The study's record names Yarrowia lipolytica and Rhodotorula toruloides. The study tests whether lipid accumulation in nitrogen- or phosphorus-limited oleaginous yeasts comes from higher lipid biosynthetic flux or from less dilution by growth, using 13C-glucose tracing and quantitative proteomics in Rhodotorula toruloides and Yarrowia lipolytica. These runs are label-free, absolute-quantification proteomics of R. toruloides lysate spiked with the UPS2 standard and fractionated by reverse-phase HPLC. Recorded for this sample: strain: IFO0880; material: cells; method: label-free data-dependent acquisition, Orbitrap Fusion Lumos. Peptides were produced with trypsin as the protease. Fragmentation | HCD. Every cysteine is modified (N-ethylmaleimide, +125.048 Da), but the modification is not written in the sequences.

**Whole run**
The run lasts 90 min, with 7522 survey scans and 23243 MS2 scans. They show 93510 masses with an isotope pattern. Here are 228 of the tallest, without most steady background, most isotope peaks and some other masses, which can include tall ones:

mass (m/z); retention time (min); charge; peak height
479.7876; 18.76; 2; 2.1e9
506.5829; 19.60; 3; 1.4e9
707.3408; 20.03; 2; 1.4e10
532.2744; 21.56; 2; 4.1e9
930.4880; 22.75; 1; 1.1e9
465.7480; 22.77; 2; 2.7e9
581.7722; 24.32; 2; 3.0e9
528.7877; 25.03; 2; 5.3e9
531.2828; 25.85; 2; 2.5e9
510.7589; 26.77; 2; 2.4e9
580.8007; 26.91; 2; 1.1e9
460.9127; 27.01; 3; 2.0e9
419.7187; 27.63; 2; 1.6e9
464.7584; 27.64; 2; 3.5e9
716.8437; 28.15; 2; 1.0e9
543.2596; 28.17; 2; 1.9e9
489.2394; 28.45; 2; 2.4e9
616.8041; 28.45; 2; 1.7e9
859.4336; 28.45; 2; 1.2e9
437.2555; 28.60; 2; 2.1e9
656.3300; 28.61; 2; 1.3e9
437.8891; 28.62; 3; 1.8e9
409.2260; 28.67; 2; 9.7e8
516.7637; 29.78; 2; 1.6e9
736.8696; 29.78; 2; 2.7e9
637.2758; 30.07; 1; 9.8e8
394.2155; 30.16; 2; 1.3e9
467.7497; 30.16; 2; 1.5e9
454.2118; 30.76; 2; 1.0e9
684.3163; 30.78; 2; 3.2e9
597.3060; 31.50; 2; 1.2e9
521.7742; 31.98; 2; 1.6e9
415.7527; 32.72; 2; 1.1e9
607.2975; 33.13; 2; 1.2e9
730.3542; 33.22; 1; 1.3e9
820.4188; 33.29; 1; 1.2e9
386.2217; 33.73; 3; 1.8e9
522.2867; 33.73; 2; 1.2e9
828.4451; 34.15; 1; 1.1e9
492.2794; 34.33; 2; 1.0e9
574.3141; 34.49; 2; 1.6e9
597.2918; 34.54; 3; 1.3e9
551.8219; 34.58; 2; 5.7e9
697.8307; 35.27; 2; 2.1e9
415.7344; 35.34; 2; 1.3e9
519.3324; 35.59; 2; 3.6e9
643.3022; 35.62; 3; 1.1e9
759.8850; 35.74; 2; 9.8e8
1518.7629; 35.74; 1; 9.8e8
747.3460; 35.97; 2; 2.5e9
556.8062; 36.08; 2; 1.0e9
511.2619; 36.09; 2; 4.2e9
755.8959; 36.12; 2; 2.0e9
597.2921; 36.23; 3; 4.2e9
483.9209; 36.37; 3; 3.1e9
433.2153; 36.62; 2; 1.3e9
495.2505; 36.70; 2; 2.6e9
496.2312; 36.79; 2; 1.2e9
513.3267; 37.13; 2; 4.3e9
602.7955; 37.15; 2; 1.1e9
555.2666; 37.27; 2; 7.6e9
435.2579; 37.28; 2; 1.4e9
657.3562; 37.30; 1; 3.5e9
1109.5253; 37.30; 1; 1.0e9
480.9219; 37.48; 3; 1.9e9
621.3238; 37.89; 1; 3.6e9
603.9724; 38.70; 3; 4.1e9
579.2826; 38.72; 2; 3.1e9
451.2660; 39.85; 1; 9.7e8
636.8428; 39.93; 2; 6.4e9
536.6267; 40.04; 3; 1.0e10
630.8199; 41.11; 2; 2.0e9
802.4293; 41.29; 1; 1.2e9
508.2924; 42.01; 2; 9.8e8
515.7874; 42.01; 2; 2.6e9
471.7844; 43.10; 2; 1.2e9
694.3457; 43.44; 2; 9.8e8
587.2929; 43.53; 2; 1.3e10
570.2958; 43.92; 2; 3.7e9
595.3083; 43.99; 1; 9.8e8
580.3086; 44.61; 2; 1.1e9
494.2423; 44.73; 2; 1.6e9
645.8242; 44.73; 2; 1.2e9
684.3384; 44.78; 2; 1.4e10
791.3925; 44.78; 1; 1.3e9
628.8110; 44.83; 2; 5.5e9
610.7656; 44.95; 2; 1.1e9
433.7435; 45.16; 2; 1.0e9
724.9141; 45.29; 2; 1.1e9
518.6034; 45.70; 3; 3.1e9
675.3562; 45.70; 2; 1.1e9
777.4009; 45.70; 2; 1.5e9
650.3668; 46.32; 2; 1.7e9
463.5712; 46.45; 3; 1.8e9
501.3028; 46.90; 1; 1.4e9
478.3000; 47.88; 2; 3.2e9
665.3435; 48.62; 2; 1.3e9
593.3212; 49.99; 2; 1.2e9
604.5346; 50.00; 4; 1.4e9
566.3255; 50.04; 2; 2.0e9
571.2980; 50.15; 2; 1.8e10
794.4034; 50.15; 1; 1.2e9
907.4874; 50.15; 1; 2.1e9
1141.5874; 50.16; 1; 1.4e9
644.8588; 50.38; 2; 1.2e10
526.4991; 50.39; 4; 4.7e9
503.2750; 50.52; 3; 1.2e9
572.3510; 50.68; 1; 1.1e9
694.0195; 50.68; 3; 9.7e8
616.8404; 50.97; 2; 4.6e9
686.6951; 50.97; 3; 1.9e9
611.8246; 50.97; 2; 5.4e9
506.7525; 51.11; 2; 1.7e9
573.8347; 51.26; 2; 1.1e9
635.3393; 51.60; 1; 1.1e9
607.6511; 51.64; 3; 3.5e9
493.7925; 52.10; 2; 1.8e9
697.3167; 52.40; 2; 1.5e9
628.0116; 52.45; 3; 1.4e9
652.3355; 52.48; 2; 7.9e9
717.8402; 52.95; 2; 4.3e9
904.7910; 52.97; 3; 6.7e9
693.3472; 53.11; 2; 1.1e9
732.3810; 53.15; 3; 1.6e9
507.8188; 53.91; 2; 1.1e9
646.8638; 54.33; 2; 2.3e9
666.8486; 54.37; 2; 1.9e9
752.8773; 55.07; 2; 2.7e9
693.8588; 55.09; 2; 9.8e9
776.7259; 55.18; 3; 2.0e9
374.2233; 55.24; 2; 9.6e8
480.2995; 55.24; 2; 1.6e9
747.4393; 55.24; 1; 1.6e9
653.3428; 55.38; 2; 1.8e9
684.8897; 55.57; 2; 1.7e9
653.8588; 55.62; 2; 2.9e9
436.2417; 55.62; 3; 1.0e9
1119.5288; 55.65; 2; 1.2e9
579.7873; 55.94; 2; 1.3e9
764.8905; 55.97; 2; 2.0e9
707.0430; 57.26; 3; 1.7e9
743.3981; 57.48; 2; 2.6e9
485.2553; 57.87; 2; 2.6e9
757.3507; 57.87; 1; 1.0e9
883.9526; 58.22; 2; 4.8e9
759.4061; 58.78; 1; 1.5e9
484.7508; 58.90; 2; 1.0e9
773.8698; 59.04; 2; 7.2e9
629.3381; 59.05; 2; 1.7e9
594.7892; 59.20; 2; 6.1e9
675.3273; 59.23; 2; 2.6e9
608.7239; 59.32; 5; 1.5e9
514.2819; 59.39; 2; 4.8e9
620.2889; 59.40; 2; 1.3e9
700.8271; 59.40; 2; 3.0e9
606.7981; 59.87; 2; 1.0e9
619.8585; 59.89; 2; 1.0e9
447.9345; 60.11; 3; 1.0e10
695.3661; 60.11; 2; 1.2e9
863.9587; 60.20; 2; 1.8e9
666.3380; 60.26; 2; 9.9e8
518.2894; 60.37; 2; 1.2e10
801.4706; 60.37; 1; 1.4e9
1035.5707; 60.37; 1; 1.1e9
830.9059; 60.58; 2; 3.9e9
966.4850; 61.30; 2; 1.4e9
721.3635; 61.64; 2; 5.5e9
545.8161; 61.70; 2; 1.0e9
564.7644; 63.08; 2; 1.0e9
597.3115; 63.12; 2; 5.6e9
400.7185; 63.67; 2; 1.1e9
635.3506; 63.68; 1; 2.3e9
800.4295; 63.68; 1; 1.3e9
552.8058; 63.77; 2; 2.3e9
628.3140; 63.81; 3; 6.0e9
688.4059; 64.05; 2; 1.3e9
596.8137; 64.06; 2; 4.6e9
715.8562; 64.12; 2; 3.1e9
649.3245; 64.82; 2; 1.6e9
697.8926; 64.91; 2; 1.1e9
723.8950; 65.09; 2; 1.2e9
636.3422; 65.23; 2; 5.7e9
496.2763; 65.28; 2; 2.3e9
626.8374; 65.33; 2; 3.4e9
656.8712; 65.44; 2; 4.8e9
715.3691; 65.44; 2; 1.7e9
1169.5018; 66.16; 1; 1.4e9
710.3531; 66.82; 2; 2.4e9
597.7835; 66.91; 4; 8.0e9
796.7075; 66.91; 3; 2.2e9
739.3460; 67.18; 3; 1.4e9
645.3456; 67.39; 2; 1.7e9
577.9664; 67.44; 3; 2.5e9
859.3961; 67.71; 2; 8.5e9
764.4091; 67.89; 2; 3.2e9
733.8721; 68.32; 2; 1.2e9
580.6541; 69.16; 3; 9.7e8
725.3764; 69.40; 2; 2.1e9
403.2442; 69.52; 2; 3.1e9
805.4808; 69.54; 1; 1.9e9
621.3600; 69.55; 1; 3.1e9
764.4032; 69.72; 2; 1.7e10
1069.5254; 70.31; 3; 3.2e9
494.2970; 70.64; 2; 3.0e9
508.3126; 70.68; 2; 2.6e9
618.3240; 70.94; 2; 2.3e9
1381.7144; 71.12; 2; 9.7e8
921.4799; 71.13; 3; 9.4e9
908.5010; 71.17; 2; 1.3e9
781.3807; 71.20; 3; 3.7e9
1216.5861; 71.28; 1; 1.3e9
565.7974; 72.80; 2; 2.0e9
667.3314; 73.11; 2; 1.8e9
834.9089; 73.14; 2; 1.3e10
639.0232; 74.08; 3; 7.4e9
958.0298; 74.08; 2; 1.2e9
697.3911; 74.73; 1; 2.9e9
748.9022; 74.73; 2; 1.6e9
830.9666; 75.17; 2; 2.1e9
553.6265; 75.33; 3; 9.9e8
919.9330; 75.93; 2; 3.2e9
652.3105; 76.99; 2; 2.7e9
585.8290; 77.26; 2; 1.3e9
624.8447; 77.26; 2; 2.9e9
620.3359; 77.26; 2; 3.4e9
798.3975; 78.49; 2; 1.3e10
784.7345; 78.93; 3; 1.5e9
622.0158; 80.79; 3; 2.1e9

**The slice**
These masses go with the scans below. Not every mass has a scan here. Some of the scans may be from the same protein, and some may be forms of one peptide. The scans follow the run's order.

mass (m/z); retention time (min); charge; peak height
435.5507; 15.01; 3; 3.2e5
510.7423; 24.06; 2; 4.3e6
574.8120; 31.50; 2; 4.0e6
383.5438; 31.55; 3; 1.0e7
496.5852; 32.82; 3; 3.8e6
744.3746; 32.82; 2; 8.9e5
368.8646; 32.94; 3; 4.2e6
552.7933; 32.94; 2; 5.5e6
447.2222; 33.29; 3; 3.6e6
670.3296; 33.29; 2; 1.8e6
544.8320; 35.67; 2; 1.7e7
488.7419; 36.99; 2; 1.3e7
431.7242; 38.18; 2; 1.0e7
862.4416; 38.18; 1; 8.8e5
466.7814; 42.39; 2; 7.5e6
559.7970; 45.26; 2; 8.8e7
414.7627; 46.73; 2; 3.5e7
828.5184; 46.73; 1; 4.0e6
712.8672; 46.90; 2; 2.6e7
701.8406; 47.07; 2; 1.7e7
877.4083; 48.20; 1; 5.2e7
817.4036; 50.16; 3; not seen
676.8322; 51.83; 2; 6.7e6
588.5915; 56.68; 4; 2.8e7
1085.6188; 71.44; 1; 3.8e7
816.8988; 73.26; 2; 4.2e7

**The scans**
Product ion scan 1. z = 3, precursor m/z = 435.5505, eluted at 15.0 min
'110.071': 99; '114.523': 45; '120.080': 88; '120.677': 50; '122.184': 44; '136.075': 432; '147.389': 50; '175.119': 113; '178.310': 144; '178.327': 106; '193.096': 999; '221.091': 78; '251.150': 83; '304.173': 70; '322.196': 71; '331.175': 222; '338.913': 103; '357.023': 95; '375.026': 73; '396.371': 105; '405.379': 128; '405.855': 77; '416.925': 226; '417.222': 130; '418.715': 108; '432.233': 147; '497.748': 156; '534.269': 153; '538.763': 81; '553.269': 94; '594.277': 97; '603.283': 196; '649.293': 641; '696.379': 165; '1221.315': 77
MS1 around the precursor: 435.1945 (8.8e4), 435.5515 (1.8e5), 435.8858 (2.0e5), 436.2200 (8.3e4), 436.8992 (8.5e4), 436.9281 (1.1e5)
Labelled peaks: no assignments
Proposed peptide: no reliable match

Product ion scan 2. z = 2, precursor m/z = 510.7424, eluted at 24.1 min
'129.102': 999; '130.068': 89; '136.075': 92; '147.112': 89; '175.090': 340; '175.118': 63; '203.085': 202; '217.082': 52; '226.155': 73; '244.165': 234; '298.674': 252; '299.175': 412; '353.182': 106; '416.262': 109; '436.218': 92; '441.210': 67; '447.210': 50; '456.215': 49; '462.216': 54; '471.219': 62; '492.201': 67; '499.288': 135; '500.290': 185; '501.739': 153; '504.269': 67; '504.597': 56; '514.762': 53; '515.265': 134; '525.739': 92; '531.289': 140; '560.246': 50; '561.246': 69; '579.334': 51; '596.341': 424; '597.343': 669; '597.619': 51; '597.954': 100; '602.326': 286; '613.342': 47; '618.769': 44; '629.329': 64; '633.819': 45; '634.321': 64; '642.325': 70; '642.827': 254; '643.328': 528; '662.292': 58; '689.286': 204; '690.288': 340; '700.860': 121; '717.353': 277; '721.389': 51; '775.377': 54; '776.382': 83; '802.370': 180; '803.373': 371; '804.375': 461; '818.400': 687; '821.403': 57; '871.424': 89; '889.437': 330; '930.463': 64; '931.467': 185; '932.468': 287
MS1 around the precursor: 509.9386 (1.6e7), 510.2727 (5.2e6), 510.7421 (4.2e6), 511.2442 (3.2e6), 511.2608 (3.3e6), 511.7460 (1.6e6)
Labelled peaks: 175.12 -> y1; 416.26 -> y3; 531.29 -> y4; 602.33 -> y5; 717.35 -> y6; 818.40 -> y7; 889.44 -> y8; 203.09 -> b2; 871.42 -> y8-18; 436.22 -> y8-18^2; 175.09 -> a2; 501.74 -> parent-18^2
Proposed peptide: MATDADIQR, confident
Source protein: STE/STE20/FRAY protein kinase (FGENESH: predicted gene_1.744, A0A0K3C7S2)
Another precursor seems to contribute: SSNRDELKPPSAPK/3 at m/z 509.27, with 147.11 -> y1; 244.17 -> y2; 499.29 -> y5; 560.25 -> b5; 596.34 -> y6; 689.29 -> b6; 802.37 -> b7; 930.46 -> b8

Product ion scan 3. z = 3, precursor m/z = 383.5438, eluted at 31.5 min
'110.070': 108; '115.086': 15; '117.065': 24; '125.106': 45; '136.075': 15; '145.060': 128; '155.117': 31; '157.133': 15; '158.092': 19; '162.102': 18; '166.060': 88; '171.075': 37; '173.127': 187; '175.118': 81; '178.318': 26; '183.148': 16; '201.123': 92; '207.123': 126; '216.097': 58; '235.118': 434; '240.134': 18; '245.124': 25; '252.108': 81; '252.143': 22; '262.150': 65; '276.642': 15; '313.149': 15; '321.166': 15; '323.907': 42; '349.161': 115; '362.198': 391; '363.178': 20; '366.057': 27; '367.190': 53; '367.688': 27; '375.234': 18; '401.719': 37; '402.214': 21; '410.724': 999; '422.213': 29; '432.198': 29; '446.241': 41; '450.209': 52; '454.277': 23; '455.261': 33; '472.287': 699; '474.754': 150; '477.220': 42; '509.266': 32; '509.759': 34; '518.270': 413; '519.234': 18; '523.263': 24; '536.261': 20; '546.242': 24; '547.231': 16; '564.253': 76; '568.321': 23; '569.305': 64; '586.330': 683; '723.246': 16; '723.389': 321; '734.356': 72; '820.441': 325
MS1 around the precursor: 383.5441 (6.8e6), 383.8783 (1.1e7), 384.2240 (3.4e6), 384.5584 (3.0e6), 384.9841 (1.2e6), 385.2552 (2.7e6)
Labelled peaks: 175.12 -> y1; 262.15 -> y2; 375.23 -> y3; 472.29 -> y4; 586.33 -> y5; 723.39 -> y6; 362.20 -> y6^2; 820.44 -> y7; 410.72 -> y7^2; 446.24 -> y8^2; 474.75 -> y9^2; 518.27 -> y10^2; 201.12 -> b2; 158.09 -> y1-17; 245.12 -> y2-17; 454.28 -> y4-18; 455.26 -> y4-17; 568.32 -> y5-18; 569.31 -> y5-17; 401.72 -> y7-18^2; 402.21 -> y7-17^2; 509.27 -> y10-18^2; 509.76 -> y10-17^2; 240.13 -> b3-18; 173.13 -> a2; 117.07 -> SG-28 internal; 145.06 -> SG internal; 207.12 -> PH-28 internal; 216.10 -> SGA internal; 235.12 -> PH internal; 252.11 -> HN internal; 313.15 -> SGAP internal; 349.16 -> PHN internal; 363.18 -> GAPH internal; 110.07 -> immonium H
Proposed peptide: LSGAPHNPLSR, confident
Source protein: Uncharacterized protein (AAT19DRAFT_15105, A0A2T0A694)

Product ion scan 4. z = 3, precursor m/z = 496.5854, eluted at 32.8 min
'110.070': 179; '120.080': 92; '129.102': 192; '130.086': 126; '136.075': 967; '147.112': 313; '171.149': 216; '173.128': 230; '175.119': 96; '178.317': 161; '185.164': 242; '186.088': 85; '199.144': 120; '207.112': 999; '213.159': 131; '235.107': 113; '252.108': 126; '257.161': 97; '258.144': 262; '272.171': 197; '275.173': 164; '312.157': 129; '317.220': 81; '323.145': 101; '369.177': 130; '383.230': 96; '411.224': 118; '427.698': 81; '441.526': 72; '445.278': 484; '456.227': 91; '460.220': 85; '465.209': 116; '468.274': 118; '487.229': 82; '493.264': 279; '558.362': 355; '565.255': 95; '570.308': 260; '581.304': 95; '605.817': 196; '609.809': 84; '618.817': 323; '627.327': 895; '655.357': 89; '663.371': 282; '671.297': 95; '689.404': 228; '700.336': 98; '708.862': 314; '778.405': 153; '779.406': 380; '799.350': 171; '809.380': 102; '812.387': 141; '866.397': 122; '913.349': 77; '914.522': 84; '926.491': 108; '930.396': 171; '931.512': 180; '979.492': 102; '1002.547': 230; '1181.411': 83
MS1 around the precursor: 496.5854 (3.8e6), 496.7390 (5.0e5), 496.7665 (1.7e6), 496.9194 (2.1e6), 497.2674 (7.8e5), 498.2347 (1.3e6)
Labelled peaks: 147.11 -> y1; 275.17 -> y2; 445.28 -> y4; 558.36 -> y5; 689.40 -> y6; 931.51 -> y8; 1002.55 -> y9; 570.31 -> y10^2; 627.33 -> y12^2; 708.86 -> y13^2; 235.11 -> b2; 671.30 -> b7; 799.35 -> b8; 930.40 -> b9; 129.10 -> y1-18; 130.09 -> y1-17; 257.16 -> y2-18; 258.14 -> y2-17; 493.26 -> y9-17^2; 618.82 -> y12-17^2; 700.34 -> y13-17^2; 913.35 -> b9-17; 207.11 -> a2; 186.09 -> AN internal; 252.11 -> GGH internal; 110.07 -> immonium H; 136.08 -> immonium Y
Proposed peptide: AYGGHANQMIGIQK, confident
Source protein: BY PROTMAP: gi|472582340|gb|EMS20032.1| GDP-fucose protein O-fucosyltransferase [Rhodosporidium toruloides NP11] gi|647400245|emb|CDR45531.1| RHTO0S11e01640g1_1 [Rhodosporidium toruloides] (FGENESH: predicted gene_3.58, A0A0K3CEX2)

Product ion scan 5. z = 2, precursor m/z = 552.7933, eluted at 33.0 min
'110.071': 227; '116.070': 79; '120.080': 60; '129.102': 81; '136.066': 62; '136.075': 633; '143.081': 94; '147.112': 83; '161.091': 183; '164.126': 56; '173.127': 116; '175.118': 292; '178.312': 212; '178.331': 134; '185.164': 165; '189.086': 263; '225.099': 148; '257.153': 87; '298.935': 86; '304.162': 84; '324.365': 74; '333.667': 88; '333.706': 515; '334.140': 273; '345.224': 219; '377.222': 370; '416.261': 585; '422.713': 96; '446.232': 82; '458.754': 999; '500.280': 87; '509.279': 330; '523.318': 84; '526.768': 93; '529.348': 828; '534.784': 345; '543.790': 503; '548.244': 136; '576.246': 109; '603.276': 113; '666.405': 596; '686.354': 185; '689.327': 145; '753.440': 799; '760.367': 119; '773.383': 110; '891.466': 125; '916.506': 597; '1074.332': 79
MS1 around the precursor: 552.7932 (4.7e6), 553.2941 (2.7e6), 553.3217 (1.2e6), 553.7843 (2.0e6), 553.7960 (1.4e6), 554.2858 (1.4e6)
Labelled peaks: 175.12 -> y1; 345.22 -> y3; 416.26 -> y4; 529.35 -> y5; 666.41 -> y6; 333.71 -> y6^2; 753.44 -> y7; 377.22 -> y7^2; 916.51 -> y8; 458.75 -> y8^2; 509.28 -> y9^2; 189.09 -> b2; 576.25 -> b5; 689.33 -> b6; 760.37 -> b7; 500.28 -> y9-18^2; 334.14 -> b3-18; 161.09 -> a2; 548.24 -> a5; 543.79 -> parent-18^2; 225.10 -> SH internal; 110.07 -> immonium H; 136.08 -> immonium Y
Proposed peptide: STYSHLAGLR, confident
Source protein: BY PROTMAP: gi|472582340|gb|EMS20032.1| GDP-fucose protein O-fucosyltransferase [Rhodosporidium toruloides NP11] gi|647400245|emb|CDR45531.1| RHTO0S11e01640g1_1 [Rhodosporidium toruloides] (FGENESH: predicted gene_3.58, A0A0K3CEX2)

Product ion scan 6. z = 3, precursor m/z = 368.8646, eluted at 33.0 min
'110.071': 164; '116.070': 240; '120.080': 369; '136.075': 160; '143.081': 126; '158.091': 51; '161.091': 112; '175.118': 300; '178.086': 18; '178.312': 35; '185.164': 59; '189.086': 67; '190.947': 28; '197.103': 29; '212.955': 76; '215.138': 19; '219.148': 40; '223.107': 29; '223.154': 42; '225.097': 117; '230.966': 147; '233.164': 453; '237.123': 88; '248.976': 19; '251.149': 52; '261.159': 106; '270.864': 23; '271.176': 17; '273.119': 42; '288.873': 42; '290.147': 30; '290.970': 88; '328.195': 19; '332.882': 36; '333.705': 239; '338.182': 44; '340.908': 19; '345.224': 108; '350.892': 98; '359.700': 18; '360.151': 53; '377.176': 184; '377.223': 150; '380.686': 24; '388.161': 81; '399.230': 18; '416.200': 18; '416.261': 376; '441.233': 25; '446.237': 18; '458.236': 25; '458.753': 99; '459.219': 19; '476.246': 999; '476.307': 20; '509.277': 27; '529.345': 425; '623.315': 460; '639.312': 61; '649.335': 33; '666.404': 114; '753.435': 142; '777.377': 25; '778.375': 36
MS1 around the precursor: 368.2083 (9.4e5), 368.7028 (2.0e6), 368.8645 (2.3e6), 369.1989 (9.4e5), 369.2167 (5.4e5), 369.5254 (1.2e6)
Same neutral mass as scan 5, at another charge and at about the same time. The peaks in common include scan 5's y4, y5, y6, y6^2, y7, y7^2, y8^2 and y9^2.
Labelled peaks: 175.12 -> y1; 345.22 -> y3; 416.26 -> y4; 529.35 -> y5; 666.40 -> y6; 333.71 -> y6^2; 753.44 -> y7; 377.22 -> y7^2; 458.75 -> y8^2; 509.28 -> y9^2; 189.09 -> b2; 380.69 -> b7^2; 158.09 -> y1-17; 271.18 -> y2-17; 328.20 -> y3-17; 161.09 -> a2; 338.18 -> SHL internal; 388.16 -> YSH internal; 110.07 -> immonium H; 136.08 -> immonium Y
Proposed peptide: STYSHLAGLR, confident
Source protein: BY PROTMAP: gi|472582340|gb|EMS20032.1| GDP-fucose protein O-fucosyltransferase [Rhodosporidium toruloides NP11] gi|647400245|emb|CDR45531.1| RHTO0S11e01640g1_1 [Rhodosporidium toruloides] (FGENESH: predicted gene_3.58, A0A0K3CEX2)

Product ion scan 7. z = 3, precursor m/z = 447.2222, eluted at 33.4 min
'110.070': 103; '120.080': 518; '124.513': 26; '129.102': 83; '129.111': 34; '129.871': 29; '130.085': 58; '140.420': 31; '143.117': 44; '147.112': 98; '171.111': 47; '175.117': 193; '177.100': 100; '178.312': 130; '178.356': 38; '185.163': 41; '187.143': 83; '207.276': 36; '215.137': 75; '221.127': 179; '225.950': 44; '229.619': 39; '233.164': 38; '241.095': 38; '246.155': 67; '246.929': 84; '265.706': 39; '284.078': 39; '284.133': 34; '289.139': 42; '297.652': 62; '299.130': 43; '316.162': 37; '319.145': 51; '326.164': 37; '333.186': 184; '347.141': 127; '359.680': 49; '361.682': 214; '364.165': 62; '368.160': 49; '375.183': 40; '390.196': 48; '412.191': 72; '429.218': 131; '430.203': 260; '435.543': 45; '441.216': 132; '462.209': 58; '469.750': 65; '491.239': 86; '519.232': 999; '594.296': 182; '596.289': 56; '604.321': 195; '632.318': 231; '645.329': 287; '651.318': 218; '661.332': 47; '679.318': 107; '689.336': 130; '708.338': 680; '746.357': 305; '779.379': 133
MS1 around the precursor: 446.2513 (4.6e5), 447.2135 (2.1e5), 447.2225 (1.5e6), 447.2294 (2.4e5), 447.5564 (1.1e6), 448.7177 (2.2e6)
Labelled peaks: 175.12 -> y1; 246.16 -> y2; 333.19 -> y3; 594.30 -> y5; 297.65 -> y5^2; 651.32 -> y6; 326.16 -> y6^2; 708.34 -> y7; 375.18 -> b3; 462.21 -> b4; 519.23 -> b5; 632.32 -> b6; 689.34 -> b7; 746.36 -> b8; 316.16 -> y3-17; 429.22 -> y4-18; 430.20 -> y4-17; 289.14 -> y5-17^2; 129.11 -> a1; 491.24 -> a5; 604.32 -> a6; 441.22 -> parent-18^3; 143.12 -> GL-28 internal; 171.11 -> GL internal; 120.08 -> immonium F
Proposed peptide: RSMSGLGGFNSAR, confident
Source protein: Uncharacterized protein (AAT19DRAFT_15105, A0A2T0A694)

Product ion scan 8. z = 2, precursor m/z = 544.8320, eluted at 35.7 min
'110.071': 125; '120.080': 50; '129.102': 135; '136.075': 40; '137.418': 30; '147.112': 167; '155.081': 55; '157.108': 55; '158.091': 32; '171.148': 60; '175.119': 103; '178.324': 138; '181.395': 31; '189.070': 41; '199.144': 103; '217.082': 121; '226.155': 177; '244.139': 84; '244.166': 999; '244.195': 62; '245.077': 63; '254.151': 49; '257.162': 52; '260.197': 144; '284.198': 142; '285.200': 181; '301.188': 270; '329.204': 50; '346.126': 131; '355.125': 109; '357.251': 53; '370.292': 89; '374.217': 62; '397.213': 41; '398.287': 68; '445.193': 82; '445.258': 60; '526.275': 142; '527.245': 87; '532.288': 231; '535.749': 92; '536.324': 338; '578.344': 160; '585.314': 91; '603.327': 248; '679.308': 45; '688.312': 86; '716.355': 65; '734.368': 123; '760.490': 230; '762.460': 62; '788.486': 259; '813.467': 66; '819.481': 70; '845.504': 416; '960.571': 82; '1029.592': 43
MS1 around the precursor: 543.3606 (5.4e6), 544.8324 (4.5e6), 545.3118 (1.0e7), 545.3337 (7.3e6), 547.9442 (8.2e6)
Labelled peaks: 147.11 -> y1; 244.17 -> y2; 301.19 -> y3; 762.46 -> y8; 819.48 -> y9; 578.34 -> b6; 788.49 -> b8; 845.50 -> b9; 129.10 -> y1-18; 226.16 -> y2-18; 760.49 -> a8; 536.32 -> parent-17^2
Proposed peptide: RIGPPGPLGPK, confident
Source protein: Proteophosphoglycan ppg4 (FGENESH: predicted gene_13.113, A0A0K3CP05)

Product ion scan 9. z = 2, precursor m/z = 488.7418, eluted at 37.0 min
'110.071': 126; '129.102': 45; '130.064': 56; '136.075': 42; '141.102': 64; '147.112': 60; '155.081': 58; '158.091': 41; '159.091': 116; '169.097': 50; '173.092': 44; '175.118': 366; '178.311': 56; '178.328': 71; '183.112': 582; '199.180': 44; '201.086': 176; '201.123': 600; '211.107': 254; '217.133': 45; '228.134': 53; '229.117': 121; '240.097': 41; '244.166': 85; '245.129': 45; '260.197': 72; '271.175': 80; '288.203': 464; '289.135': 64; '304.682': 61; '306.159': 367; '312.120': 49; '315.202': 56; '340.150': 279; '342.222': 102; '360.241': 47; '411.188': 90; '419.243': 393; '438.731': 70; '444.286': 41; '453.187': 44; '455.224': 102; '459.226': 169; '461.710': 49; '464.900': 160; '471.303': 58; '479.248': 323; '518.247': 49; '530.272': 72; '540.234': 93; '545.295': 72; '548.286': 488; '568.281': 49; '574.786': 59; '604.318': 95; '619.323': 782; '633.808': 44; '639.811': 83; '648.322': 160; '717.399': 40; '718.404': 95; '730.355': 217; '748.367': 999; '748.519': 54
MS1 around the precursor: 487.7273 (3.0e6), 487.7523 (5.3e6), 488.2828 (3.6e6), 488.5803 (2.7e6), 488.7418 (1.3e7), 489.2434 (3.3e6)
Labelled peaks: 175.12 -> y1; 306.16 -> y2; 419.24 -> y3; 548.29 -> y4; 619.32 -> y5; 748.37 -> y6; 229.12 -> b2; 158.09 -> y1-17; 289.14 -> y2-17; 530.27 -> y4-18; 730.36 -> y6-18; 211.11 -> b2-18; 340.15 -> b3-18; 411.19 -> b4-18; 540.23 -> b5-18; 201.12 -> a2; 173.09 -> EA-28 internal; 201.09 -> EA internal
Proposed peptide: EVEAEIMR, confident
Source protein: Aminoimidazole ribonucleotide synthetase (FGENESH: predicted gene_5.449, A0A0K3CDP7)

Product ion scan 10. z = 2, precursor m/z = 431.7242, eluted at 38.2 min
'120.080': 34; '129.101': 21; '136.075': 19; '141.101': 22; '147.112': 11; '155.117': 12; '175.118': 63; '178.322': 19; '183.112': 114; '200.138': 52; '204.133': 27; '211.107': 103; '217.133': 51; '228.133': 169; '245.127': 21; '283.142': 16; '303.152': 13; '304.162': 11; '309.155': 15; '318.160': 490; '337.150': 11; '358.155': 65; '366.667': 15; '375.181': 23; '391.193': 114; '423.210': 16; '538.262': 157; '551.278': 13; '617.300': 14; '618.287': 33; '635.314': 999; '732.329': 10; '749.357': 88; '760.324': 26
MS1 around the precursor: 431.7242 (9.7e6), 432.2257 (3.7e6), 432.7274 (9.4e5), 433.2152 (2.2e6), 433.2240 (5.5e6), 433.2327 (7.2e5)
Labelled peaks: 175.12 -> y1; 304.16 -> y2; 391.19 -> y3; 538.26 -> y4; 635.31 -> y5; 318.16 -> y5^2; 749.36 -> y6; 375.18 -> y6^2; 228.13 -> b2; 617.30 -> y5-18; 618.29 -> y5-17; 309.16 -> y5-18^2; 732.33 -> y6-17; 366.67 -> y6-17^2; 211.11 -> b2-17; 200.14 -> a2; 423.21 -> parent-17^2; 217.13 -> PF-28 internal; 245.13 -> PF internal; 120.08 -> immonium F
Proposed peptide: INPFSER, confident
Source protein: Stomatin family protein (Rt10032_c07g3132, A0A511KGS8)

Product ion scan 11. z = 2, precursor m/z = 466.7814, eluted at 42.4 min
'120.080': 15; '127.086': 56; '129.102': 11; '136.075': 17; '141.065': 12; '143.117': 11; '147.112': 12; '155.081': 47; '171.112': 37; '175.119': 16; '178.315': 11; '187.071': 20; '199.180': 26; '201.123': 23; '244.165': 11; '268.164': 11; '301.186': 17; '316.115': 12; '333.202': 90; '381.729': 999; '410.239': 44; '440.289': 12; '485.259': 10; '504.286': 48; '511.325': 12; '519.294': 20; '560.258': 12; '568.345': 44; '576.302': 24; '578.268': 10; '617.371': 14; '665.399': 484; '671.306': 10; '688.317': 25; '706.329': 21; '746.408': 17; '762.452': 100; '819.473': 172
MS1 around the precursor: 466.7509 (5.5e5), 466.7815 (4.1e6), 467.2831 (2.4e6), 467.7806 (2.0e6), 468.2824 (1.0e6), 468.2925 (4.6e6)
Against scan 8, the neutral mass is about 156.10 Da lighter. Shared peaks include that scan's y1, y2, y3, y8 and y9.
Labelled peaks: 147.11 -> y1; 244.17 -> y2; 301.19 -> y3; 511.33 -> y5; 568.35 -> y6; 665.40 -> y7; 333.20 -> y7^2; 762.45 -> y8; 381.73 -> y8^2; 819.47 -> y9; 410.24 -> y9^2; 171.11 -> b2; 268.16 -> b3; 519.29 -> b6; 129.10 -> y1-18; 143.12 -> a2; 127.09 -> GP-28 internal; 155.08 -> GP internal
Proposed peptide: IGPPGPLGPK, confident
Source protein: Proteophosphoglycan ppg4 (FGENESH: predicted gene_13.113, A0A0K3CP05)

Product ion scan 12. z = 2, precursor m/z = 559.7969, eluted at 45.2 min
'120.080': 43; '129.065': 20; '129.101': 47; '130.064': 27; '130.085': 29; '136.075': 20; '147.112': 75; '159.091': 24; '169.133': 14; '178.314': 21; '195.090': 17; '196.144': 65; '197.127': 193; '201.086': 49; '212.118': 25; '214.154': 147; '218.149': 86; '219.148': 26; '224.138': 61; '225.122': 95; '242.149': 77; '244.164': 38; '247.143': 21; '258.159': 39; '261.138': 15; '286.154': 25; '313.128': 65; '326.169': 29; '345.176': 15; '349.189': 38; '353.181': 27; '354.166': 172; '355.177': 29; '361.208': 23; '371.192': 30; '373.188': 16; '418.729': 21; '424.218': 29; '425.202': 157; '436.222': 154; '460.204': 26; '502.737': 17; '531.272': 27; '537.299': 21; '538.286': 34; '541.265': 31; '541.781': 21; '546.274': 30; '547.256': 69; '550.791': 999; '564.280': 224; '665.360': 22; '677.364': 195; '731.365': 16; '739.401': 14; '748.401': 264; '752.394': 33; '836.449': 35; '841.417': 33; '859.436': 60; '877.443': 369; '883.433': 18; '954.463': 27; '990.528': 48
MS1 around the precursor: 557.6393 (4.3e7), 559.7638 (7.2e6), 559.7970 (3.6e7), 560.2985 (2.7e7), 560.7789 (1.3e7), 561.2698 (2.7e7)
Labelled peaks: 147.11 -> y1; 218.15 -> y2; 349.19 -> y3; 436.22 -> y4; 564.28 -> y5; 677.36 -> y6; 748.40 -> y7; 877.44 -> y8; 990.53 -> y9; 242.15 -> b2; 371.19 -> b3; 129.10 -> y1-18; 130.09 -> y1-17; 546.27 -> y5-18; 547.26 -> y5-17; 859.44 -> y8-18; 224.14 -> b2-18; 225.12 -> b2-17; 353.18 -> b3-18; 354.17 -> b3-17; 424.22 -> b4-18; 425.20 -> b4-17; 537.30 -> b5-18; 538.29 -> b5-17; 665.36 -> b6-18; 752.39 -> b7-18; 883.43 -> b8-18; 954.46 -> b9-18; 214.15 -> a2; 550.79 -> parent-18^2; 201.09 -> EA internal
Proposed peptide: QLEALQSMAK, confident
Source protein: Stomatin family protein (Rt10032_c07g3132, A0A511KGS8)

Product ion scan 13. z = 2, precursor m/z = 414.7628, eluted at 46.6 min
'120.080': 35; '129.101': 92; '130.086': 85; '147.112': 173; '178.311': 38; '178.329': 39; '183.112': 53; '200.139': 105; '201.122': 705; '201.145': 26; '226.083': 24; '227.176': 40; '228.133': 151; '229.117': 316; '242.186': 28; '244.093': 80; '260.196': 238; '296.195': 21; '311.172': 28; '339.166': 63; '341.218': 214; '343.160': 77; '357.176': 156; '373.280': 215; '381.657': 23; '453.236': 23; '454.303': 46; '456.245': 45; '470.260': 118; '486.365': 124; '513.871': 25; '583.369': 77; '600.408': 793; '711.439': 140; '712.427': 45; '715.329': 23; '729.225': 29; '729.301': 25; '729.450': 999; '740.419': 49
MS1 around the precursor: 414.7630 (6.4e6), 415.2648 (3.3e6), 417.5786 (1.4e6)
Labelled peaks: 147.11 -> y1; 260.20 -> y2; 373.28 -> y3; 486.37 -> y4; 600.41 -> y5; 729.45 -> y6; 229.12 -> b2; 343.16 -> b3; 456.25 -> b4; 129.10 -> y1-18; 130.09 -> y1-17; 242.19 -> y2-18; 711.44 -> y6-18; 712.43 -> y6-17; 201.12 -> a2; 200.14 -> NI-28 internal; 226.08 -> EN-18 internal; 227.18 -> IL internal; 228.13 -> NI internal; 244.09 -> EN internal; 339.17 -> ENI-18 internal; 341.22 -> NIL internal; 357.18 -> ENI internal; 454.30 -> NILL internal; 470.26 -> ENIL internal
Proposed peptide: VENILLK, confident
Source protein: Stomatin family protein (Rt10032_c07g3132, A0A511KGS8)

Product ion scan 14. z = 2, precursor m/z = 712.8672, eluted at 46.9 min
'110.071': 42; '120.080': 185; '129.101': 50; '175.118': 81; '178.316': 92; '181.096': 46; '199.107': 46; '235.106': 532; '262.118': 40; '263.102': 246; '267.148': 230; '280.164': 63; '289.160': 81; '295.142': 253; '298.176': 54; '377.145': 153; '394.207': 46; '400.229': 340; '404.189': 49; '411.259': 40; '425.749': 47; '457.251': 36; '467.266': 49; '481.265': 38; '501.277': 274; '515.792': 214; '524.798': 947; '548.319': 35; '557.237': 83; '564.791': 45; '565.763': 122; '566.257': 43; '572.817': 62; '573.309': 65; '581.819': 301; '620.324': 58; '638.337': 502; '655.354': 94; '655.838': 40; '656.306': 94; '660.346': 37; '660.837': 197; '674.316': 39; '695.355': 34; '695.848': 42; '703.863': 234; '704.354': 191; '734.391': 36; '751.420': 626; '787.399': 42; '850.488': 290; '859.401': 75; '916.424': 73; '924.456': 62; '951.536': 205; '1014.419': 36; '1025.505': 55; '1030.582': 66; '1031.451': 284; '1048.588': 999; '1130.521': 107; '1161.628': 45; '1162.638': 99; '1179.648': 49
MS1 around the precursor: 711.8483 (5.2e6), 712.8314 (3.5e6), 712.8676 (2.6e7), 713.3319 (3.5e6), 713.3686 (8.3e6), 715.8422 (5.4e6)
Labelled peaks: 175.12 -> y1; 400.23 -> y3; 501.28 -> y4; 638.34 -> y5; 751.42 -> y6; 850.49 -> y7; 425.75 -> y7^2; 951.54 -> y8; 1048.59 -> y9; 524.80 -> y9^2; 1162.64 -> y10; 581.82 -> y10^2; 655.35 -> y11^2; 263.10 -> b2; 377.15 -> b3; 674.32 -> b6; 787.40 -> b7; 924.46 -> b8; 1025.51 -> b9; 620.32 -> y5-18; 734.39 -> y6-17; 467.27 -> y8-18^2; 1030.58 -> y9-18; 515.79 -> y9-18^2; 572.82 -> y10-18^2; 573.31 -> y10-17^2; 557.24 -> b5-18; 656.31 -> b6-18; 235.11 -> a2; 703.86 -> parent-18^2; 704.35 -> parent-17^2; 181.10 -> PT-18 internal; 199.11 -> PT internal; 262.12 -> FN internal; 280.16 -> PTV-18 internal; 298.18 -> PTV internal; 411.26 -> PTVL internal; 548.32 -> PTVLH internal; 110.07 -> immonium H; 120.08 -> immonium F
Proposed peptide: DFNPTVLHTPQR, confident
Source protein: STE/STE20/FRAY protein kinase (FGENESH: predicted gene_1.744, A0A0K3C7S2)

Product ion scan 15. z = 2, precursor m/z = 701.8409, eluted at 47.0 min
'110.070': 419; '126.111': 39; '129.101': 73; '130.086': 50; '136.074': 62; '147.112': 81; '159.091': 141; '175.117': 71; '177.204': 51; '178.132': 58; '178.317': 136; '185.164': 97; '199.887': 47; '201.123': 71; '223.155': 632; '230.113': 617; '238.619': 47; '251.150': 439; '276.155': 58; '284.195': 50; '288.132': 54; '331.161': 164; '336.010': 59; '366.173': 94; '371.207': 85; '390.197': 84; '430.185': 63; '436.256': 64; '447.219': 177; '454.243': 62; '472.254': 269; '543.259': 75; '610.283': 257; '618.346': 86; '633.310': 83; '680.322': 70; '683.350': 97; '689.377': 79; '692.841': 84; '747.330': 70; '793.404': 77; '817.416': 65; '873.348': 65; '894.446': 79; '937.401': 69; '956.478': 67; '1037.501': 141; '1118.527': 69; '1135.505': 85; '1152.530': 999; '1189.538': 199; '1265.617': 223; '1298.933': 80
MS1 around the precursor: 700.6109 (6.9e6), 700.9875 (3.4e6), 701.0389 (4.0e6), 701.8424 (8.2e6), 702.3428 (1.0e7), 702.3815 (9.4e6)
Labelled peaks: 147.11 -> y1; 276.16 -> y2; 390.20 -> y3; 447.22 -> y4; 610.28 -> y5; 1037.50 -> y9; 1152.53 -> y10; 1265.62 -> y11; 633.31 -> y11^2; 251.15 -> b2; 366.17 -> b3; 680.32 -> b6; 793.40 -> b7; 129.10 -> y1-18; 130.09 -> y1-17; 1135.51 -> y10-17; 223.16 -> a2; 692.84 -> parent-18^2; 371.21 -> AWI internal; 110.07 -> immonium H; 136.07 -> immonium Y; 159.09 -> immonium W
Proposed peptide: HIDGAWIYGNEK, confident
Source protein: BY PROTMAP: gi|472584787|gb|EMS22362.1| aldo/keto reductase [Rhodosporidium toruloides NP11] gi|647401078|emb|CDR47047.1| RHTO0S13e05160g1_1 [Rhodosporidium toruloides] (FGENESH: predicted gene_18.99, A0A0K3CS68)

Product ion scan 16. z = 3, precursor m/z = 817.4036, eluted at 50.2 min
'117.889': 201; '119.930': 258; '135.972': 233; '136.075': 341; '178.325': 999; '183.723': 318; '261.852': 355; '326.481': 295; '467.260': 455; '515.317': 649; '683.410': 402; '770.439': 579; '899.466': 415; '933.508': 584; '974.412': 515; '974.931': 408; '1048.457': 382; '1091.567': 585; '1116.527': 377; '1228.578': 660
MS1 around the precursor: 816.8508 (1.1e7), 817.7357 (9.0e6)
Labelled peaks: 515.32 -> y5; 683.41 -> y7; 770.44 -> y8; 933.51 -> y9; 467.26 -> y9^2; 1091.57 -> y11; 899.47 -> b9; 1228.58 -> b13; 136.08 -> immonium Y
Proposed peptide: RIGEGDTGLNTGGMGTYSPAPVATK, fairly confident
Source protein: Aminoimidazole ribonucleotide synthetase (FGENESH: predicted gene_5.449, A0A0K3CDP7)

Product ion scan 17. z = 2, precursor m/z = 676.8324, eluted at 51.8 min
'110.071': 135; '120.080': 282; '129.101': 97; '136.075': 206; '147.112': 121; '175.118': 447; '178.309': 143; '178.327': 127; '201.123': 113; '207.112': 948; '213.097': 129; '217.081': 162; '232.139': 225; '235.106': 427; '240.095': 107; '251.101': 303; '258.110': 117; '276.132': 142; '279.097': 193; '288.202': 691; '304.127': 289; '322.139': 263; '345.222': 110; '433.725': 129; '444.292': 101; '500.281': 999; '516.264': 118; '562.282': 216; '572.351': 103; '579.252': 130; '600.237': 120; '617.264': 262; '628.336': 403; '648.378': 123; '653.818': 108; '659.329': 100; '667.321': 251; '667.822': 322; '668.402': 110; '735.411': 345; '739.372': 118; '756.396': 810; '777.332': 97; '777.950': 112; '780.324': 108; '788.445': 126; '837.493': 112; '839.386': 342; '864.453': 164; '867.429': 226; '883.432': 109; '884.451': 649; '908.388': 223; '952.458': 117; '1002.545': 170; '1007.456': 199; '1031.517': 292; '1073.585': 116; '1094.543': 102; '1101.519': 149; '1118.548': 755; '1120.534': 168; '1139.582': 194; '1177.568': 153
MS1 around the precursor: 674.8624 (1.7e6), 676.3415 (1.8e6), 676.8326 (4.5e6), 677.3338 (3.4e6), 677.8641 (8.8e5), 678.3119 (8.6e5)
Labelled peaks: 175.12 -> y1; 288.20 -> y2; 500.28 -> y4; 628.34 -> y5; 756.40 -> y6; 884.45 -> y7; 1031.52 -> y8; 516.26 -> y8^2; 1118.55 -> y9; 235.11 -> b2; 322.14 -> b3; 739.37 -> y6-17; 867.43 -> y7-17; 433.73 -> y7-18^2; 1101.52 -> y9-17; 304.13 -> b3-18; 579.25 -> b5-18; 207.11 -> a2; 667.82 -> parent-18^2; 276.13 -> FQ internal; 120.08 -> immonium F
Proposed peptide: SFSFQQQPDLR, confident
Source protein: STE/STE20/FRAY protein kinase (FGENESH: predicted gene_1.744, A0A0K3C7S2)

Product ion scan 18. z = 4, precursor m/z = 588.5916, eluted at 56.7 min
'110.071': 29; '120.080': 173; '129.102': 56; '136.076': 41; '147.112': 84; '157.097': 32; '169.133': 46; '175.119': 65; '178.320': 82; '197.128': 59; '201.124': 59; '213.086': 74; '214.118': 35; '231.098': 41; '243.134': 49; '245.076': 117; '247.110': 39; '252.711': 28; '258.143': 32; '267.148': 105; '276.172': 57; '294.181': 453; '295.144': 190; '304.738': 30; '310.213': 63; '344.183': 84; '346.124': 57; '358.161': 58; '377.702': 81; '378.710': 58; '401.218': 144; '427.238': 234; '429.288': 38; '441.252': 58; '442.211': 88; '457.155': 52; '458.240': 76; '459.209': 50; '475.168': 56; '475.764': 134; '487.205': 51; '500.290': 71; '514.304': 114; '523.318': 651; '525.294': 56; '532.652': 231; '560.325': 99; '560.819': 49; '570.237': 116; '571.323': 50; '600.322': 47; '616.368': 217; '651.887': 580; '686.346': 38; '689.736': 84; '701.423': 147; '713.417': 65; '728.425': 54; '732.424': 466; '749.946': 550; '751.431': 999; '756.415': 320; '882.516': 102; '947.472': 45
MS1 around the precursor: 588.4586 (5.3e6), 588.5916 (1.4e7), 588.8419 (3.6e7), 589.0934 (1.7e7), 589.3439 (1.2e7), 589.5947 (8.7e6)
Labelled peaks: 175.12 -> y1; 523.32 -> y10^2; 616.37 -> y12^2; 651.89 -> y13^2; 701.42 -> y14^2; 749.95 -> y15^2; 532.65 -> y16^3; 882.52 -> y18^2; 689.74 -> y20^3; 713.42 -> y21^3; 732.42 -> y22^3; 751.43 -> y23^3; 157.10 -> b2; 214.12 -> b3; 756.42 -> b8; 378.71 -> b8^2; 427.24 -> b9^2; 475.76 -> b10^2; 525.29 -> b11^2; 560.82 -> b12^2; 267.15 -> b4-18; 129.10 -> a2; 728.43 -> a8; 169.13 -> PV-28 internal; 197.13 -> PV internal; 258.14 -> VAS internal; 294.18 -> PPV internal; 310.21 -> VPL internal; 120.08 -> immonium F
Proposed peptide: VGGAFRPAPPVASVPLARPPPAAR, confident
Source protein: BY PROTMAP: gi|472584436|gb|EMS22030.1| glycerophosphoryl diester phosphodiesterase [Rhodosporidium toruloides NP11] gi|647395225|emb|CDR36482.1| RHTO0S02e02784g1_1 [Rhodosporidium toruloides] (FGENESH: predicted gene_17.170, A0A0K3CVV1)

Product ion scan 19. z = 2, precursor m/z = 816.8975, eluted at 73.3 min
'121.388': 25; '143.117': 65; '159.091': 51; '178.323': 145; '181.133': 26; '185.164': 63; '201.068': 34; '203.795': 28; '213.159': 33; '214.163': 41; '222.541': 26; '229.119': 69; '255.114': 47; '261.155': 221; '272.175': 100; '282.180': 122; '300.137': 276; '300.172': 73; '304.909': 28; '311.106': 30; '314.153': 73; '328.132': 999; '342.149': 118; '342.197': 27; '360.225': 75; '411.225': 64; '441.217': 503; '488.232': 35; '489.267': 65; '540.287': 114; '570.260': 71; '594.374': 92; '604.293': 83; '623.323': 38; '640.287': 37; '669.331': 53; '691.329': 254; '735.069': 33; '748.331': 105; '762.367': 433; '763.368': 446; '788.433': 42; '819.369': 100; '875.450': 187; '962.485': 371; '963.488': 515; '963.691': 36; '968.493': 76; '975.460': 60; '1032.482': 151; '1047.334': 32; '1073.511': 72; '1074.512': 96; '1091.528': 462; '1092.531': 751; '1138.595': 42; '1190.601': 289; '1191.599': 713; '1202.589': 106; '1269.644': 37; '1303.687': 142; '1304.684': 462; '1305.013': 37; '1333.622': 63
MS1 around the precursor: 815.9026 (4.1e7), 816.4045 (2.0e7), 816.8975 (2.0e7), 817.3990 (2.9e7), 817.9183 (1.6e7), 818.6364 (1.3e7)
Labelled peaks: 748.33 -> y6; 819.37 -> y7; 975.46 -> y9; 1032.48 -> y10; 1202.59 -> y12; 1333.62 -> y13; 300.17 -> b2; 488.23 -> b4; 1138.60 -> y12-64; 272.18 -> a2; 159.09 -> immonium W
Proposed peptide: WLMGLGGVAPEEM(ox)AR, fairly confident
Source protein: Aminoimidazole ribonucleotide synthetase (FGENESH: predicted gene_5.449, A0A0K3CDP7)
Another precursor seems to contribute: VCIVESIASDEVGGK/2 at m/z 815.90, with 261.16 -> y3; 328.13 -> b2; 360.23 -> y4; 441.22 -> b3; 489.27 -> y5; 540.29 -> b4; 604.29 -> y6; 669.33 -> b5; 691.33 -> y7; 762.37 -> y8; 875.45 -> y9; 962.49 -> y10; 1091.53 -> y11; 1190.60 -> y12; 1303.69 -> y13

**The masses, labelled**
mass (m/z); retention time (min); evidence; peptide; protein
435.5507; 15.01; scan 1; unknown; -
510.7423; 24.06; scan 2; MATDADIQR; STE/STE20/FRAY protein kinase (A0A0K3C7S2)
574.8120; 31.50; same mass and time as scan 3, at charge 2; LSGAPHNPLSR; Uncharacterized protein (A0A2T0A694)
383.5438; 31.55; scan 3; LSGAPHNPLSR; Uncharacterized protein (A0A2T0A694)
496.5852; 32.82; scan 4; AYGGHANQMIGIQK; BY PROTMAP: gi|472582340|gb|EMS20032.1| GDP-fucose protein O-fucosyltransferase [Rhodosporidium toruloides NP11] gi|647400245|emb|CDR45531.1| RHTO0S11e01640g1_1 [Rhodosporidium toruloides] (A0A0K3CEX2)
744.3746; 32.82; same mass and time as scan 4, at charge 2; AYGGHANQMIGIQK; BY PROTMAP: gi|472582340|gb|EMS20032.1| GDP-fucose protein O-fucosyltransferase [Rhodosporidium toruloides NP11] gi|647400245|emb|CDR45531.1| RHTO0S11e01640g1_1 [Rhodosporidium toruloides] (A0A0K3CEX2)
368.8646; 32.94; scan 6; STYSHLAGLR; BY PROTMAP: gi|472582340|gb|EMS20032.1| GDP-fucose protein O-fucosyltransferase [Rhodosporidium toruloides NP11] gi|647400245|emb|CDR45531.1| RHTO0S11e01640g1_1 [Rhodosporidium toruloides] (A0A0K3CEX2)
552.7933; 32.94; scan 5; STYSHLAGLR; BY PROTMAP: gi|472582340|gb|EMS20032.1| GDP-fucose protein O-fucosyltransferase [Rhodosporidium toruloides NP11] gi|647400245|emb|CDR45531.1| RHTO0S11e01640g1_1 [Rhodosporidium toruloides] (A0A0K3CEX2)
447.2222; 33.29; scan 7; RSMSGLGGFNSAR; Uncharacterized protein (A0A2T0A694)
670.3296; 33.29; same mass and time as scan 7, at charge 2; RSMSGLGGFNSAR; Uncharacterized protein (A0A2T0A694)
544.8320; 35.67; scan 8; RIGPPGPLGPK; Proteophosphoglycan ppg4 (A0A0K3CP05)
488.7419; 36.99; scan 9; EVEAEIMR; Aminoimidazole ribonucleotide synthetase (A0A0K3CDP7)
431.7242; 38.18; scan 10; INPFSER; Stomatin family protein (A0A511KGS8)
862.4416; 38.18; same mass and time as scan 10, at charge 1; INPFSER; Stomatin family protein (A0A511KGS8)
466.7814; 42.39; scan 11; IGPPGPLGPK; Proteophosphoglycan ppg4 (A0A0K3CP05)
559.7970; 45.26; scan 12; QLEALQSMAK; Stomatin family protein (A0A511KGS8)
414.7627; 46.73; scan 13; VENILLK; Stomatin family protein (A0A511KGS8)
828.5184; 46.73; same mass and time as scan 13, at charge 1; VENILLK; Stomatin family protein (A0A511KGS8)
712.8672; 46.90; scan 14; DFNPTVLHTPQR; STE/STE20/FRAY protein kinase (A0A0K3C7S2)
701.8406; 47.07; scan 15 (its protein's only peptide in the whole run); HIDGAWIYGNEK; BY PROTMAP: gi|472584787|gb|EMS22362.1| aldo/keto reductase [Rhodosporidium toruloides NP11] gi|647401078|emb|CDR47047.1| RHTO0S13e05160g1_1 [Rhodosporidium toruloides] (A0A0K3CS68) (rests on one peptide)
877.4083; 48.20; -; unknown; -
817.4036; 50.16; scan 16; RIGEGDTGLNTGGMGTYSPAPVATK; Aminoimidazole ribonucleotide synthetase (A0A0K3CDP7)
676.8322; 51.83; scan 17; SFSFQQQPDLR; STE/STE20/FRAY protein kinase (A0A0K3C7S2)
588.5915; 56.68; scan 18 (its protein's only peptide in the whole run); VGGAFRPAPPVASVPLARPPPAAR; BY PROTMAP: gi|472584436|gb|EMS22030.1| glycerophosphoryl diester phosphodiesterase [Rhodosporidium toruloides NP11] gi|647395225|emb|CDR36482.1| RHTO0S02e02784g1_1 [Rhodosporidium toruloides] (A0A0K3CVV1) (rests on one peptide)
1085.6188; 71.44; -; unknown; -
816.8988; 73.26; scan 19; WLMGLGGVAPEEM(ox)AR; Aminoimidazole ribonucleotide synthetase (A0A0K3CDP7)

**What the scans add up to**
- Scans 2, 14 and 17: 3 peptides of STE/STE20/FRAY protein kinase (FGENESH: predicted gene_1.744, A0A0K3C7S2). These scans cover residues 227-235, 507-518 and 541-551 of its 621 residues.
- Scans 3 and 7: 2 peptides of Uncharacterized protein (AAT19DRAFT_15105, A0A2T0A694). These scans cover residues 219-231 and 343-353 of its 1054 residues.
- Scans 4, 5 and 6: 2 peptides of BY PROTMAP: gi|472582340|gb|EMS20032.1| GDP-fucose protein O-fucosyltransferase [Rhodosporidium toruloides NP11] gi|647400245|emb|CDR45531.1| RHTO0S11e01640g1_1 [Rhodosporidium toruloides] (FGENESH: predicted gene_3.58, A0A0K3CEX2). These scans cover residues 217-230 and 600-609 of its 624 residues.
- Scans 8 and 11: 2 peptides of Proteophosphoglycan ppg4 (FGENESH: predicted gene_13.113, A0A0K3CP05). These scans cover residues 587-597 of its 911 residues.
- Scans 9, 16 and 19: 3 peptides of Aminoimidazole ribonucleotide synthetase (FGENESH: predicted gene_5.449, A0A0K3CDP7). These scans cover residues 229-261 and 724-738 of its 796 residues.
- Scans 10, 12 and 13: 3 peptides of Stomatin family protein (Rt10032_c07g3132, A0A511KGS8). These scans cover residues 192-198, 297-303 and 359-368 of its 411 residues.